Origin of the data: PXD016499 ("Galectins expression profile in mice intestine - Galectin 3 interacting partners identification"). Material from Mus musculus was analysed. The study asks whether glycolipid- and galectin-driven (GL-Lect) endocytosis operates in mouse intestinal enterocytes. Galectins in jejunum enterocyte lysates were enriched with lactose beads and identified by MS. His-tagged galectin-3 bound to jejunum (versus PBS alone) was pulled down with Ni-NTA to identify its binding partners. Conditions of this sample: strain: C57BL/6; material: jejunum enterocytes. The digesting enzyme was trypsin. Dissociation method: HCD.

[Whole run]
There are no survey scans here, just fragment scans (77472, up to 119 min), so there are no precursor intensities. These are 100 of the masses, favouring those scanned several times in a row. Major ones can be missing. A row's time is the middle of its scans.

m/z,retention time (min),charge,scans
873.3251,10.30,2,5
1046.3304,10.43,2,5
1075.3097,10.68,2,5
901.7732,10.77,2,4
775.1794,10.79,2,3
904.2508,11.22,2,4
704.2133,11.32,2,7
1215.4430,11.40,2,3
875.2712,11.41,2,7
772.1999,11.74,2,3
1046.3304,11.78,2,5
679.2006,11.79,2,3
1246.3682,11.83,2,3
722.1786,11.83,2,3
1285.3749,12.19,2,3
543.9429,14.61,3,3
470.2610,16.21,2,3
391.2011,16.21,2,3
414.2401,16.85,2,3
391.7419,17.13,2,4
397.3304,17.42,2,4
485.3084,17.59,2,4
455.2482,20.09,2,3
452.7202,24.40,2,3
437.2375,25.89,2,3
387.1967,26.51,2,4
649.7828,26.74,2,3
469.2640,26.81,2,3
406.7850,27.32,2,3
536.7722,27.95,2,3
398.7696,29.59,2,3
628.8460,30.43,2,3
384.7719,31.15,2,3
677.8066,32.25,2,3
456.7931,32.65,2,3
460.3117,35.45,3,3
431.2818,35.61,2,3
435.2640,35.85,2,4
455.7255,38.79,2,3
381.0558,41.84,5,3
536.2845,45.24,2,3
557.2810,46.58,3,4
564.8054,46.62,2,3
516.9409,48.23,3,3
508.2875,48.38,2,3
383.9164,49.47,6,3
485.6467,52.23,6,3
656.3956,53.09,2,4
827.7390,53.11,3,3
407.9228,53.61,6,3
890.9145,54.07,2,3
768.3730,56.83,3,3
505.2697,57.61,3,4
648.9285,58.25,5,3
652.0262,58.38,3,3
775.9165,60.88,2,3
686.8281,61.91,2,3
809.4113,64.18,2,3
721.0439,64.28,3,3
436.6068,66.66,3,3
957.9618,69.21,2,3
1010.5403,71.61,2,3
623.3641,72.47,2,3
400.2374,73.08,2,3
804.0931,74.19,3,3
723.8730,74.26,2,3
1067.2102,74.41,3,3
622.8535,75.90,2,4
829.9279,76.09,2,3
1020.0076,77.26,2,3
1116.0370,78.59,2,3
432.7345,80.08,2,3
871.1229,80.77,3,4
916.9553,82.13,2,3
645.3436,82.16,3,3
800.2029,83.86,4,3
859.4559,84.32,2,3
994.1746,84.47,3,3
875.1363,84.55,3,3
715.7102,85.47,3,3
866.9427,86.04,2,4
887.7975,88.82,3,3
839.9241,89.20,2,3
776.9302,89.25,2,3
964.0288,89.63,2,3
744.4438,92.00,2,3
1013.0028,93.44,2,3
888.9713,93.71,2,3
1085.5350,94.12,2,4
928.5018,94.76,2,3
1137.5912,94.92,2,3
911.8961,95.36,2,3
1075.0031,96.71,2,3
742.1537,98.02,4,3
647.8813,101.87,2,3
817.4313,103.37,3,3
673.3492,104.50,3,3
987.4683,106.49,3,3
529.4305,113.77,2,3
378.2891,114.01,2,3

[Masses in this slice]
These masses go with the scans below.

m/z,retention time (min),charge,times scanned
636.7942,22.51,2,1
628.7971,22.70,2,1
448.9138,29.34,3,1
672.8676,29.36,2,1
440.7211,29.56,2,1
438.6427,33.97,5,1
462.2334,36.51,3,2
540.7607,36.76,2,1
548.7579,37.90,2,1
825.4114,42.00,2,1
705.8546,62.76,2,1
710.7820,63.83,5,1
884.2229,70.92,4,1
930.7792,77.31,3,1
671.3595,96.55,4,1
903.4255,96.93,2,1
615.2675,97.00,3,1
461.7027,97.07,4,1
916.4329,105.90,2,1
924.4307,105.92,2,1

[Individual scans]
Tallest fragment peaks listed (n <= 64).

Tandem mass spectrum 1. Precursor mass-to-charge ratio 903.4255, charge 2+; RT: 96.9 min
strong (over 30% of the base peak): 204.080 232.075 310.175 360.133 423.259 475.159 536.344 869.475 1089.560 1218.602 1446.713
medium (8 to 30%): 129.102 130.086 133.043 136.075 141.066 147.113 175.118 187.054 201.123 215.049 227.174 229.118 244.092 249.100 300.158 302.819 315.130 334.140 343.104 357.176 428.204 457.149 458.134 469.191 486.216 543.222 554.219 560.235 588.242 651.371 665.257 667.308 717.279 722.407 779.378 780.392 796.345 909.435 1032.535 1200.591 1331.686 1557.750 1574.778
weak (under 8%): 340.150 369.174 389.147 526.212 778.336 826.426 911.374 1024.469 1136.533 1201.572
First choice: C(cam)AQDLEGYFADLLYK, probability 0.99
Ion assignments:
ion	m/z
y1-H2O	129.102
y1-NH3	130.086
a1	133.043
imm(Y)	136.075
y1	147.113
DL-CO internal	201.123
a2	204.080
LL internal	227.174
DL internal	229.118
b2	232.075
QD internal	244.092
y2	310.175
AQD internal	315.130
FAD internal	334.140
b3-NH3	343.104
QDL internal	357.176
b3	360.133
y3	423.259
b4-H2O	457.149
b4-NH3	458.134
b4	475.159
QDLE internal	486.216
y4	536.344
b5	588.242
y5	651.371
b6	717.279
y6	722.407
y13-NH3(2+)	779.378
y7	869.475
y8	1032.535
y9	1089.560
y10-H2O	1200.591
y10-NH3	1201.572
y10	1218.602
y11	1331.686
y12	1446.713
y13-NH3	1557.750
y13	1574.778

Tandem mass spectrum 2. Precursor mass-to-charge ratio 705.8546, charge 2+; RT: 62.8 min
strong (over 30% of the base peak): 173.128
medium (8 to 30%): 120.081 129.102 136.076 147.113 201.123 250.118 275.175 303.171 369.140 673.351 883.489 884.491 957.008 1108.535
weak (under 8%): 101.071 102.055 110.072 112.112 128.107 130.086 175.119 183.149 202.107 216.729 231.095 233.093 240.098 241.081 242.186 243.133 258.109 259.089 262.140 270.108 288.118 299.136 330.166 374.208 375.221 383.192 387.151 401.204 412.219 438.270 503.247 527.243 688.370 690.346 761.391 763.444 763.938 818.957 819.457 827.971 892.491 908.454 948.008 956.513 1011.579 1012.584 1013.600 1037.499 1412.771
First choice: (+26)-YLAEFATGNDRK, probability 0.70 / something else, probability 0.30
Ion assignments:
ion	m/z
imm(E)	102.055
imm(F)	120.081
y1-H2O	129.102
y1-NH3	130.086
imm(Y)	136.076
y1	147.113
a2	275.175
b2	303.171
b3	374.208
b4	503.247
y6	690.346
y7	761.391
y8	908.454
y9	1037.499
y10	1108.535

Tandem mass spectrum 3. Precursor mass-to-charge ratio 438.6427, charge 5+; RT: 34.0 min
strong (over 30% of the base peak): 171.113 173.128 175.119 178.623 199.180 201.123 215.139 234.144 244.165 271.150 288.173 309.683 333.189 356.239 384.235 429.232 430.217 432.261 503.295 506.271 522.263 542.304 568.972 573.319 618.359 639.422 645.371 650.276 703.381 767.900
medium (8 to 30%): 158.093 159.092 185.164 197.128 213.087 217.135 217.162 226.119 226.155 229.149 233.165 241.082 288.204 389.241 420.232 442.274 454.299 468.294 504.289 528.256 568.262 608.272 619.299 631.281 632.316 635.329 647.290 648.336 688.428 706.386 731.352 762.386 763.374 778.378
First choice: GRGITGIEDKEAWHGKPLPK, probability 0.90
Ion assignments:
ion	m/z
imm(W)	159.092
y2-H2O	226.155
y2	244.165
b3	271.150
a4	356.239
b4	384.235
HGKP internal	420.232
y4	454.299
b6	542.304
y15(3+)	568.972
y6	639.422
y12(2+)	703.381
y13(2+)	767.900

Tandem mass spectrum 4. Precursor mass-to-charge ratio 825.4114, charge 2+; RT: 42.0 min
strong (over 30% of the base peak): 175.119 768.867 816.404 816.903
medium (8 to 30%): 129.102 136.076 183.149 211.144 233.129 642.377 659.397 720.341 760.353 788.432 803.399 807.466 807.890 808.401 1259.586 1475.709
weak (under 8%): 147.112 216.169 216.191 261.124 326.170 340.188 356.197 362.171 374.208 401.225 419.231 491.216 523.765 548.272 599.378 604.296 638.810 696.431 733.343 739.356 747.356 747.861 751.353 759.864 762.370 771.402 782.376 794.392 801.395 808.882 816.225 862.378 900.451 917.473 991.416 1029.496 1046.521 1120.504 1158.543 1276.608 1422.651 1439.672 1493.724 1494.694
First choice: LPYTEEEEQLSRR, probability 0.99
Ion assignments:
ion	m/z
imm(Y)	136.076
y1	175.119
a2	183.149
b2	211.144
PY-CO internal	233.129
PY internal	261.124
b3-H2O	356.197
PYT internal	362.171
b3	374.208
y3-NH3	401.225
PYTE internal	491.216
y8(2+)	523.765
b5	604.296
y10(2+)	638.810
y5-NH3	642.377
y5	659.397
y11(2+)	720.341
b6	733.343
y12-H2O(2+)	759.864
y12-NH3(2+)	760.353
y12(2+)	768.867
y6-NH3	771.402
y6	788.432
precursor-H2O(2+)	816.404
precursor-NH3(2+)	816.903
b7	862.378
y7-NH3	900.451
y7	917.473
b8	991.416
y8-NH3	1029.496
y8	1046.521
y9-NH3	1158.543
y10-NH3	1259.586
y10	1276.608
y11-NH3	1422.651
y11	1439.672
b12	1475.709

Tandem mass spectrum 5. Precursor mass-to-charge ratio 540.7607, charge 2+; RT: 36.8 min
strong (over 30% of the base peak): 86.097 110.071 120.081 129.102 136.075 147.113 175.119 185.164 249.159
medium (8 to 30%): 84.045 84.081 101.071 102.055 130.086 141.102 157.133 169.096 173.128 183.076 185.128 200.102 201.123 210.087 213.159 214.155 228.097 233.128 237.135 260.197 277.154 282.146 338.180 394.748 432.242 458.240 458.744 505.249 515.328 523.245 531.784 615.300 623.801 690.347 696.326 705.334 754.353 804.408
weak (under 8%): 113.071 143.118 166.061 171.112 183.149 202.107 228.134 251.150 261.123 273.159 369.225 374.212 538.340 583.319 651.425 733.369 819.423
First choice: (+26)-NSVFQQGM(ox)K, probability 0.35 / something else, probability 0.65
Ion assignments:
ion	m/z
imm(Q-NH3)	84.045
imm(K-NH3)	84.081
imm(Q)	101.071
a1	113.071
imm(F)	120.081
y1-H2O	129.102
y1-NH3	130.086
y1	147.113
a2	200.102
b2-H2O	210.087
b2	228.097
y6	754.353

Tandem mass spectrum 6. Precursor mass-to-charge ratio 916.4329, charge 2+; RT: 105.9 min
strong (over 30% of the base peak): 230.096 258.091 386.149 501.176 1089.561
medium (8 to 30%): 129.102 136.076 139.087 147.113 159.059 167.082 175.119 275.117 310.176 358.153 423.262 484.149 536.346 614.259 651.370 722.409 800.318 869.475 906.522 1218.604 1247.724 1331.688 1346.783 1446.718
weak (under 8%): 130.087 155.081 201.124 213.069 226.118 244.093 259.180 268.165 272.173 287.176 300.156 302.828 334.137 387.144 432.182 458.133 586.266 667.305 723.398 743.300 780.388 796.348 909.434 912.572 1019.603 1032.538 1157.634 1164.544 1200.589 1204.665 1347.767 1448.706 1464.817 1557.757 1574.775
Compared with scan 1, this peptide measures about 26.01 Da heavier. Shared peaks include that scan's y6, y7, y8, y9, y10, y11, y12 and y13. Moved by the same mass: that scan's b2 to 258.091, b3 to 386.149, b4 to 501.176, b5 to 614.259, b6 to 743.300.
First choice: (+26)-C(cam)AQDLEGYFADLLYK, probability 0.85 / something else, probability 0.15
Ion assignments:
ion	m/z
y1-H2O	129.102
y1-NH3	130.087
imm(Y)	136.076
y1	147.113
a1	159.059
a2	230.096
QD internal	244.093
b2	258.091
LEG internal	300.156
y2	310.176
FAD internal	334.137
a3	358.153
b3	386.149
y3	423.262
b4-NH3	484.149
b4	501.176
y4	536.346
a5	586.266
b5	614.259
y5	651.370
y6	722.409
b6	743.300
b7	800.318
y7	869.475
y8	1032.538
y9	1089.561
y10-H2O	1200.589
y10	1218.604
y11	1331.688
y12	1446.718
y13-NH3	1557.757
y13	1574.775

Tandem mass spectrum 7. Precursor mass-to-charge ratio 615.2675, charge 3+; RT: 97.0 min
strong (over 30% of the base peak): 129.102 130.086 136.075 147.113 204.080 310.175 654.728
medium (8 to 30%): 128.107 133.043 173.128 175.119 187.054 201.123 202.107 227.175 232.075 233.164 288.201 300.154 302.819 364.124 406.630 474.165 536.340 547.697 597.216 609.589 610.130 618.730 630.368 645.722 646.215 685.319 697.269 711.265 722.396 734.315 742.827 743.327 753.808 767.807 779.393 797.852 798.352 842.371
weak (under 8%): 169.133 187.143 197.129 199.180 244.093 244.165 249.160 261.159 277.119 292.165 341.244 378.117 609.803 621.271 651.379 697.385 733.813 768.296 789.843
Compared with scan 1, this peptide measures about 37.94 Da heavier. Recurring here: scan 1's b2, y1, y2, y4, y5 and y6.
First choice: C(cam)AQDLEGYFADLLYK with a calcium ion in place of two protons (+37.947 Da); the site is not settled, probability 0.90
Ion assignments:
ion	m/z
y1-H2O	129.102
y1-NH3	130.086
a1	133.043
imm(Y)	136.075
y1	147.113
a2	204.080
b2	232.075
y2-H2O	292.165
ADL internal	300.154
y2	310.175
y4	536.340
precursor-NH3(3+)	609.589
y5	651.379
y11(2+)	685.319
y6	722.396
y12-NH3(2+)	734.315
y12(2+)	742.827
y12(2+) 13C	743.327
y13-H2O(2+)	797.852
y13-NH3(2+)	798.352
y14(2+)	842.371

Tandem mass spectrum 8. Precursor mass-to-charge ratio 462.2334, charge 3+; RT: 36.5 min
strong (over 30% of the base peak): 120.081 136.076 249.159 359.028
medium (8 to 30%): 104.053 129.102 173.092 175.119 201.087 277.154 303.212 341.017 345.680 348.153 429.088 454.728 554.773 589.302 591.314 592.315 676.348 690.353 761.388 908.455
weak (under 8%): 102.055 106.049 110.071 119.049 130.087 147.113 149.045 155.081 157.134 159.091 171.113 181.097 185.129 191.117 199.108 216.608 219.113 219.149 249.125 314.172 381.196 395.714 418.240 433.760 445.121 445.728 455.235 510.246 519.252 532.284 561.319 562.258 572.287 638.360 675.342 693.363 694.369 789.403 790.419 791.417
First choice: YLAEFATGNDRK, probability 0.99
Ion assignments:
ion	m/z
imm(E)	102.055
imm(F)	120.081
y1-H2O	129.102
y1-NH3	130.087
imm(Y)	136.076
y1	147.113
AT-H2O internal	155.081
LA-CO internal	157.134
AT internal	173.092
LA internal	185.129
FA-CO internal	191.117
AE internal	201.087
FA internal	219.113
a2	249.159
b2	277.154
y2	303.212
LAE internal	314.172
y6(2+)	345.680
AEF internal	348.153
y7(2+)	381.196
y3	418.240
y8-H2O(2+)	445.728
y8(2+)	454.728
y9-H2O(2+)	510.246
y9(2+)	519.252
y4	532.284
y10(2+)	554.773
y5	589.302
y6	690.353
y7	761.388
y8	908.455

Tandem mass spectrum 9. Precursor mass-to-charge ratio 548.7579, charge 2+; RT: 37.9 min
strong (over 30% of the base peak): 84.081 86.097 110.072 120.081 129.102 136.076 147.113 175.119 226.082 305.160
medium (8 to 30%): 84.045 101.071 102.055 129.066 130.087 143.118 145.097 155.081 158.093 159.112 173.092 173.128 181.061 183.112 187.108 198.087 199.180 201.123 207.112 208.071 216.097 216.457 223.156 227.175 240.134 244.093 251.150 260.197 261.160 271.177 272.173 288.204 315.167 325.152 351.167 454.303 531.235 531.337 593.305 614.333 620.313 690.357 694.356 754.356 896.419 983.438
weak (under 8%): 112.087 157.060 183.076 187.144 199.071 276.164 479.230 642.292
First choice: (ac)-NSVFQQGM(ox)K, probability 0.85 / something else, probability 0.15
Ion assignments:
ion	m/z
imm(Q-NH3)	84.045
imm(K-NH3)	84.081
imm(Q)	101.071
imm(F)	120.081
a1	129.066
y1-H2O	129.102
y1-NH3	130.087
y1	147.113
b1	157.060
a2	216.097
b2-H2O	226.082
b2	244.093
a3	315.167
b3-H2O	325.152
y3	351.167
y4	479.230
y6-CH4SO	690.357
y6	754.356

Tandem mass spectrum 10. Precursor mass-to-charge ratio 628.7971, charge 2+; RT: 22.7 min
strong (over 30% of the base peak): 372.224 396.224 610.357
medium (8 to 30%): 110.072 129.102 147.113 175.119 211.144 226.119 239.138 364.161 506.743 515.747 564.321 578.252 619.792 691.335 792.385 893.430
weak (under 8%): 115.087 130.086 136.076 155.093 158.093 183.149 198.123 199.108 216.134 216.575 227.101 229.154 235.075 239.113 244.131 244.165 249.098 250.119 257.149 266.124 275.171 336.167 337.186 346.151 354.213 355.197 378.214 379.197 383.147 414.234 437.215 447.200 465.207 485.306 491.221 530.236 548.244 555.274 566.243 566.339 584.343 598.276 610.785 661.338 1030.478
First choice: (+26)-EAHTTISSNDR, probability 0.85 / something else, probability 0.15
Ion assignments:
ion	m/z
imm(H)	110.072
y1-NH3	158.093
y1	175.119
a2	199.108
b2	227.101
a3	336.167
b3-H2O	346.151
b3	364.161
a4	437.215
b4-H2O	447.200
b4	465.207
y4	491.221
y9-H2O(2+)	506.743
y9(2+)	515.747
b5-H2O	548.244
y5	578.252
precursor-H2O(2+)	619.792
y6	691.335
y7	792.385
y8	893.430

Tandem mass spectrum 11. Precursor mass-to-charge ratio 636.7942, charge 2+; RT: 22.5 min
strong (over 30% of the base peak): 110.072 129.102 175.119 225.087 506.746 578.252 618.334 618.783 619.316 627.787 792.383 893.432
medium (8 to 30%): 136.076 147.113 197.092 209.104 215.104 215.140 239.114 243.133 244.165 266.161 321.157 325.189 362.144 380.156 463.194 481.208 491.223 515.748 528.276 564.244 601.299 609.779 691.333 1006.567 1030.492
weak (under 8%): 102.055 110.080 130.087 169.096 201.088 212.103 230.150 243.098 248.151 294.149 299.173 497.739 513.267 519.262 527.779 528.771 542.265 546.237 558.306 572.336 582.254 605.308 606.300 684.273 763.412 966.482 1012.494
Compared with scan 10, the neutral mass is about 15.99 Da heavier. The peaks in common include that scan's y1, y4, y5, y6, y7, y8 and y9(2+). Shifted by that mass: that scan's b2 to 243.098, b3 to 380.156, b4 to 481.208.
First choice: (ac)-EAHTTISSNDR, probability 0.80 / something else, probability 0.20
Ion assignments:
ion	m/z
imm(E)	102.055
imm(H)	110.072
y1	175.119
AH internal	209.104
a2	215.104
TI internal	215.140
b2-H2O	225.087
HT internal	239.114
b2	243.098
b3-H2O	362.144
b3	380.156
b4-H2O	463.194
b4	481.208
y4	491.223
y9-H2O(2+)	506.746
y9(2+)	515.748
y10-H2O(2+)	542.265
b5-H2O	564.244
y5	578.252
b5	582.254
precursor-H2O(2+)	627.787
y6	691.333
y7	792.383
y8	893.432
y9	1030.492

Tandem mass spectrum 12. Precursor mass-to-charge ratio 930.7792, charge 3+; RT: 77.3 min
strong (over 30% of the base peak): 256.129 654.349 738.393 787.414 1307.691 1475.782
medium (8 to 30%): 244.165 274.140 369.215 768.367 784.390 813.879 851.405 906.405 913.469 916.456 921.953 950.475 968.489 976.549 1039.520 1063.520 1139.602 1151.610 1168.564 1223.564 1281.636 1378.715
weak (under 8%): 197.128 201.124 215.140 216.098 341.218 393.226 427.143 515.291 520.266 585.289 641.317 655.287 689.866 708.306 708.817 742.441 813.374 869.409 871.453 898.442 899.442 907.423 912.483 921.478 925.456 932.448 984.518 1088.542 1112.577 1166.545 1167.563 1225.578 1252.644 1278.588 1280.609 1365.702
First choice: unassigned

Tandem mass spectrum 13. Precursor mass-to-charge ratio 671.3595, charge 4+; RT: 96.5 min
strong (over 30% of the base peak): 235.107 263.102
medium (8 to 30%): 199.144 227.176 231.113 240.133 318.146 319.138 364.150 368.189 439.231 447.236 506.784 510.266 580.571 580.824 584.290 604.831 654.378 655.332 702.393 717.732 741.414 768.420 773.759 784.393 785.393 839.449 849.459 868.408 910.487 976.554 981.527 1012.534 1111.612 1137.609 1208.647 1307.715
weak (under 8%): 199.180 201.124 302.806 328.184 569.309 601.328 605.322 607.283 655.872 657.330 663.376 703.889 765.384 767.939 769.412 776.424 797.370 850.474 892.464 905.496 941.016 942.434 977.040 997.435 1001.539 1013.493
First choice: DFTPAAQAAFQKVVAGVAAALAHKYH, probability 0.99
Ion assignments:
ion	m/z
VV internal	199.144
a2	235.107
PAA internal	240.133
b2	263.102
y2	319.138
b3	364.150
PAAQ internal	368.189
PAAQA internal	439.231
y3	447.236
PAAQAA internal	510.266
y11(2+)	569.309
y23(4+)	580.571
y23(4+) 13C	580.824
y4	584.290
y12(2+)	604.831
y5	655.332
y14(2+)	703.889
y21(3+)	717.732
y22(3+)	741.414
y15(2+)	767.939
y6	768.420
y23(3+)	773.759
y7	839.449
y17(2+)	905.496
y8	910.487
y18(2+)	941.016
y19(2+)	976.554
y9	981.527
y22(2+)	1111.612
y11	1137.609
y12	1208.647
y13	1307.715

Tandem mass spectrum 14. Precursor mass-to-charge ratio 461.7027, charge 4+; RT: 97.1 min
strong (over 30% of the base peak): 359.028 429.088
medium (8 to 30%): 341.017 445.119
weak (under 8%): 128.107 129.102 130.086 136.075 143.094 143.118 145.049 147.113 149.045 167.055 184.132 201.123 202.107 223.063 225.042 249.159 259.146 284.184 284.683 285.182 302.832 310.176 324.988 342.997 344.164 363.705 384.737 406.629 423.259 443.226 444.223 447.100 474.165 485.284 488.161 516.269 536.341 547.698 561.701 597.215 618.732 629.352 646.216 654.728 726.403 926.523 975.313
First choice: C(cam)AQDLEGYFADLLYK + a calcium ion in place of two protons (+37.947 Da) (site open), probability 0.40 / something else, probability 0.60
Ion assignments:
ion	m/z
y1-H2O	129.102
y1-NH3	130.086
imm(Y)	136.075
y1	147.113
y2	310.176
y3	423.259
y4	536.341
b8	975.313

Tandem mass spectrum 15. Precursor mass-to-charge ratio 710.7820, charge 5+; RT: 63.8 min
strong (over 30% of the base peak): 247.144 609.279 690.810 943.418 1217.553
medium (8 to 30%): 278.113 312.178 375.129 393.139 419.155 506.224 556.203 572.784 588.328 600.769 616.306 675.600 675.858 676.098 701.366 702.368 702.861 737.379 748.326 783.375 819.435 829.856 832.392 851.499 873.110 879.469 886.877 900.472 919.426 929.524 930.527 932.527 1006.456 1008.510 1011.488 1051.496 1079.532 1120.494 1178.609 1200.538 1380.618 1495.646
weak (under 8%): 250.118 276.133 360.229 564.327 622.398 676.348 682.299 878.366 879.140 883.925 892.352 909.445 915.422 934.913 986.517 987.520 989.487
First choice: IPALLNTQPM(ox)LQLEYTATDRHPQALKDVQTK, probability 0.60 / something else, probability 0.40
Ion assignments:
ion	m/z
y10(2+)	564.327
b6	622.398
b8	851.499
y23(3+)	900.472
b9-H2O	930.527
y17(2+)	986.517
b26(3+)	987.520

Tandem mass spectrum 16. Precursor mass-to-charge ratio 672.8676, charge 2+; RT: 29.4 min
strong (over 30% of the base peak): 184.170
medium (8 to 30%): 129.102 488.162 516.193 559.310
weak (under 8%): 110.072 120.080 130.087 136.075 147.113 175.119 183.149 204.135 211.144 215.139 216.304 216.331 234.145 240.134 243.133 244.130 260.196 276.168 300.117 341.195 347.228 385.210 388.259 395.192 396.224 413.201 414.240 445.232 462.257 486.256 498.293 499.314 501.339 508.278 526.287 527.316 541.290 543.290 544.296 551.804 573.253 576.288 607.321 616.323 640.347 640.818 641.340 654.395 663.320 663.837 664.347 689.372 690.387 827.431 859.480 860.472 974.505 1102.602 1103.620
First choice: IEKDGLLYHTR, probability 0.99
Ion assignments:
ion	m/z
imm(H)	110.072
imm(Y)	136.075
y1	175.119
a2	215.139
b2	243.133
y2	276.168
b4	486.256
b9-H2O(2+)	526.287
y9-NH3(2+)	543.290
y9(2+)	551.804
y4	576.288
y10-H2O(2+)	607.321
y10(2+)	616.323
y5	689.372
y7	859.480
y8	974.505
y9	1102.602

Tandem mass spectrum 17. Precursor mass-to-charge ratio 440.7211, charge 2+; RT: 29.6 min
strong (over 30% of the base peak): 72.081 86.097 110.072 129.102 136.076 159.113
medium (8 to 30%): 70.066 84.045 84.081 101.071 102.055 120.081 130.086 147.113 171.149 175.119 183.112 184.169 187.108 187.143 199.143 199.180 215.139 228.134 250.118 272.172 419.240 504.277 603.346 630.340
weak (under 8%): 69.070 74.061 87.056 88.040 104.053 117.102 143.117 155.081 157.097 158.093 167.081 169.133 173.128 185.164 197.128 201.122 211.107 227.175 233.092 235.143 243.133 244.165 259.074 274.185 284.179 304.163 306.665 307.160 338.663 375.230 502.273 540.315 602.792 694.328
First choice: SVQM(ox)FPR, probability 0.99
Ion assignments:
ion	m/z
imm(P)	70.066
imm(V)	72.081
imm(Q-NH3)	84.045
imm(Q)	101.071
imm(M)	104.053
imm(F)	120.081
y1-NH3	158.093
a2	159.113
y1	175.119
b2	187.108
y2	272.172
y3	419.240
y4-CH4SO	502.273
y5-CH4SO	630.340
y5	694.328

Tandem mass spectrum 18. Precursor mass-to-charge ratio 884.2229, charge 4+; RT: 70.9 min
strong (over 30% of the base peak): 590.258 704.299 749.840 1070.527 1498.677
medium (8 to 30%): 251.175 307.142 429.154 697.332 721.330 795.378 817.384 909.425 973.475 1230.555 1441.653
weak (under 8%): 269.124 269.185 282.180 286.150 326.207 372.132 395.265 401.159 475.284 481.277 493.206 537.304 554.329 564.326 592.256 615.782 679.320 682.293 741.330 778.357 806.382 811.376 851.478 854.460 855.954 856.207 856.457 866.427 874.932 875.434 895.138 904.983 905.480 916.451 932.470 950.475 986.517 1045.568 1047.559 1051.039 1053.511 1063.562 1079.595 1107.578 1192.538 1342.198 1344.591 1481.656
First choice: IPALLNTQPMLQLEYTATDRHPQALKDVQTK, probability 0.90
Ion assignments:
ion	m/z
b3	282.180
b4	395.265
y4	475.284
y10(2+)	564.326
y15(2+)	854.460
y30(4+)	855.954
y30(4+) 13C	856.207
y30(4+) 13C2	856.457
y23(3+)	895.138
y16(2+)	904.983
y16(2+) 13C	905.480
y17(2+)	986.517
y18(2+)	1051.039
b10	1079.595
y19(2+)	1107.578
y23(2+)	1342.198

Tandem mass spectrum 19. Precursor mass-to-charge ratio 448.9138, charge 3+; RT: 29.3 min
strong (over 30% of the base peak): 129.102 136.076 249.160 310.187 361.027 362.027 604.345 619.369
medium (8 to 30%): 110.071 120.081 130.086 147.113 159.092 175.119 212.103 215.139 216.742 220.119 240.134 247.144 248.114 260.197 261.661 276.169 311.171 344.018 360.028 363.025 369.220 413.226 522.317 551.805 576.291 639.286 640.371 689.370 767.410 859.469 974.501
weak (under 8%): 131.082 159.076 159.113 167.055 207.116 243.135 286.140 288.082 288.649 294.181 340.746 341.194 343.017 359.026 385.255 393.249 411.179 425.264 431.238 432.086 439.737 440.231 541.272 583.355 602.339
The same neutral mass as scan 16, in a different charge state and at about the same time. Shared peaks include that scan's b2, y1, y2, y4, y5, y7, y8 and y9(2+).
First choice: IEKDGLLYHTR, probability 0.99
Ion assignments:
ion	m/z
imm(H)	110.071
imm(Y)	136.076
y1	175.119
y3(2+)	207.116
a2	215.139
b2	243.135
y2	276.169
DGL internal	286.140
y4(2+)	288.649
y3	413.226
y9(2+)	551.805
y4	576.291
y5	689.370
y7	859.469
y8	974.501

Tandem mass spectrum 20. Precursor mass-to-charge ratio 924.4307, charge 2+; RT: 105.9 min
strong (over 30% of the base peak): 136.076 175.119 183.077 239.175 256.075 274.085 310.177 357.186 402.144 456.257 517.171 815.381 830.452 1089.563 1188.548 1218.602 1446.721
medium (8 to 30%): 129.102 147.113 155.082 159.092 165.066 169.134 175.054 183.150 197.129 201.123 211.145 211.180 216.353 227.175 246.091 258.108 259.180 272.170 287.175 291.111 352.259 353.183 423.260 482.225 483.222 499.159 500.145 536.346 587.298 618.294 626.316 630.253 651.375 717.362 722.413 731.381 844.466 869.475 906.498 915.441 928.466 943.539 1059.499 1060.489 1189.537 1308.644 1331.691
Relative to scan 1, this peptide measures about 42.01 Da heavier. The peaks in common include that scan's y4, y5, y6, y7, y9, y10, y11 and y12. Shifted by that mass: scan 1's b2 to 274.085, b3 to 402.144, b4 to 517.171, b5 to 630.253.
First choice: (ac)-C(cam)AQDLEGYFADLLYK, probability 0.80 / something else, probability 0.20
Ion assignments:
ion	m/z
y1-H2O	129.102
imm(Y)	136.076
y1	147.113
a1	175.054
LL internal	227.175
a2	246.091
b2-H2O	256.075
b2	274.085
y2	310.177
b3	402.144
y3	423.260
b4-H2O	499.159
b4-NH3	500.145
b4	517.171
y4	536.346
b5	630.253
y5	651.375
y6	722.413
y7	869.475
precursor-H2O(2+)	915.441
y9	1089.563
y10	1218.602
y11	1331.691
y12	1446.721

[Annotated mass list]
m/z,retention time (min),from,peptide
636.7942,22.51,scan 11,(ac)-EAHTTISSNDR (uncertain)
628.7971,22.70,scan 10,(+26)-EAHTTISSNDR
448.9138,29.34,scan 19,IEKDGLLYHTR
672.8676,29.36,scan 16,IEKDGLLYHTR
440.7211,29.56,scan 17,SVQM(ox)FPR
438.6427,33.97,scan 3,GRGITGIEDKEAWHGKPLPK
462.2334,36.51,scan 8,YLAEFATGNDRK
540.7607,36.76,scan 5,(+26)-NSVFQQGM(ox)K (only a guess)
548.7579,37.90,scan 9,(ac)-NSVFQQGM(ox)K
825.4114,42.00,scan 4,LPYTEEEEQLSRR
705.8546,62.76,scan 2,(+26)-YLAEFATGNDRK (uncertain)
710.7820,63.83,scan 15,IPALLNTQPM(ox)LQLEYTATDRHPQALKDVQTK (uncertain)
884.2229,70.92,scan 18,IPALLNTQPMLQLEYTATDRHPQALKDVQTK
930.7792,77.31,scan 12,no label
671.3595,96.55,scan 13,DFTPAAQAAFQKVVAGVAAALAHKYH
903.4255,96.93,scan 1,C(cam)AQDLEGYFADLLYK
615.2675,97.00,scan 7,"C(cam)AQDLEGYFADLLYK and a calcium ion in place of two protons (+37.947 Da), position not fixed by the fragments"
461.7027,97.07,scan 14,C(cam)AQDLEGYFADLLYK + a calcium ion in place of two protons (+37.947 Da) (site open) (only a guess)
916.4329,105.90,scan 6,(+26)-C(cam)AQDLEGYFADLLYK
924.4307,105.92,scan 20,(ac)-C(cam)AQDLEGYFADLLYK (uncertain)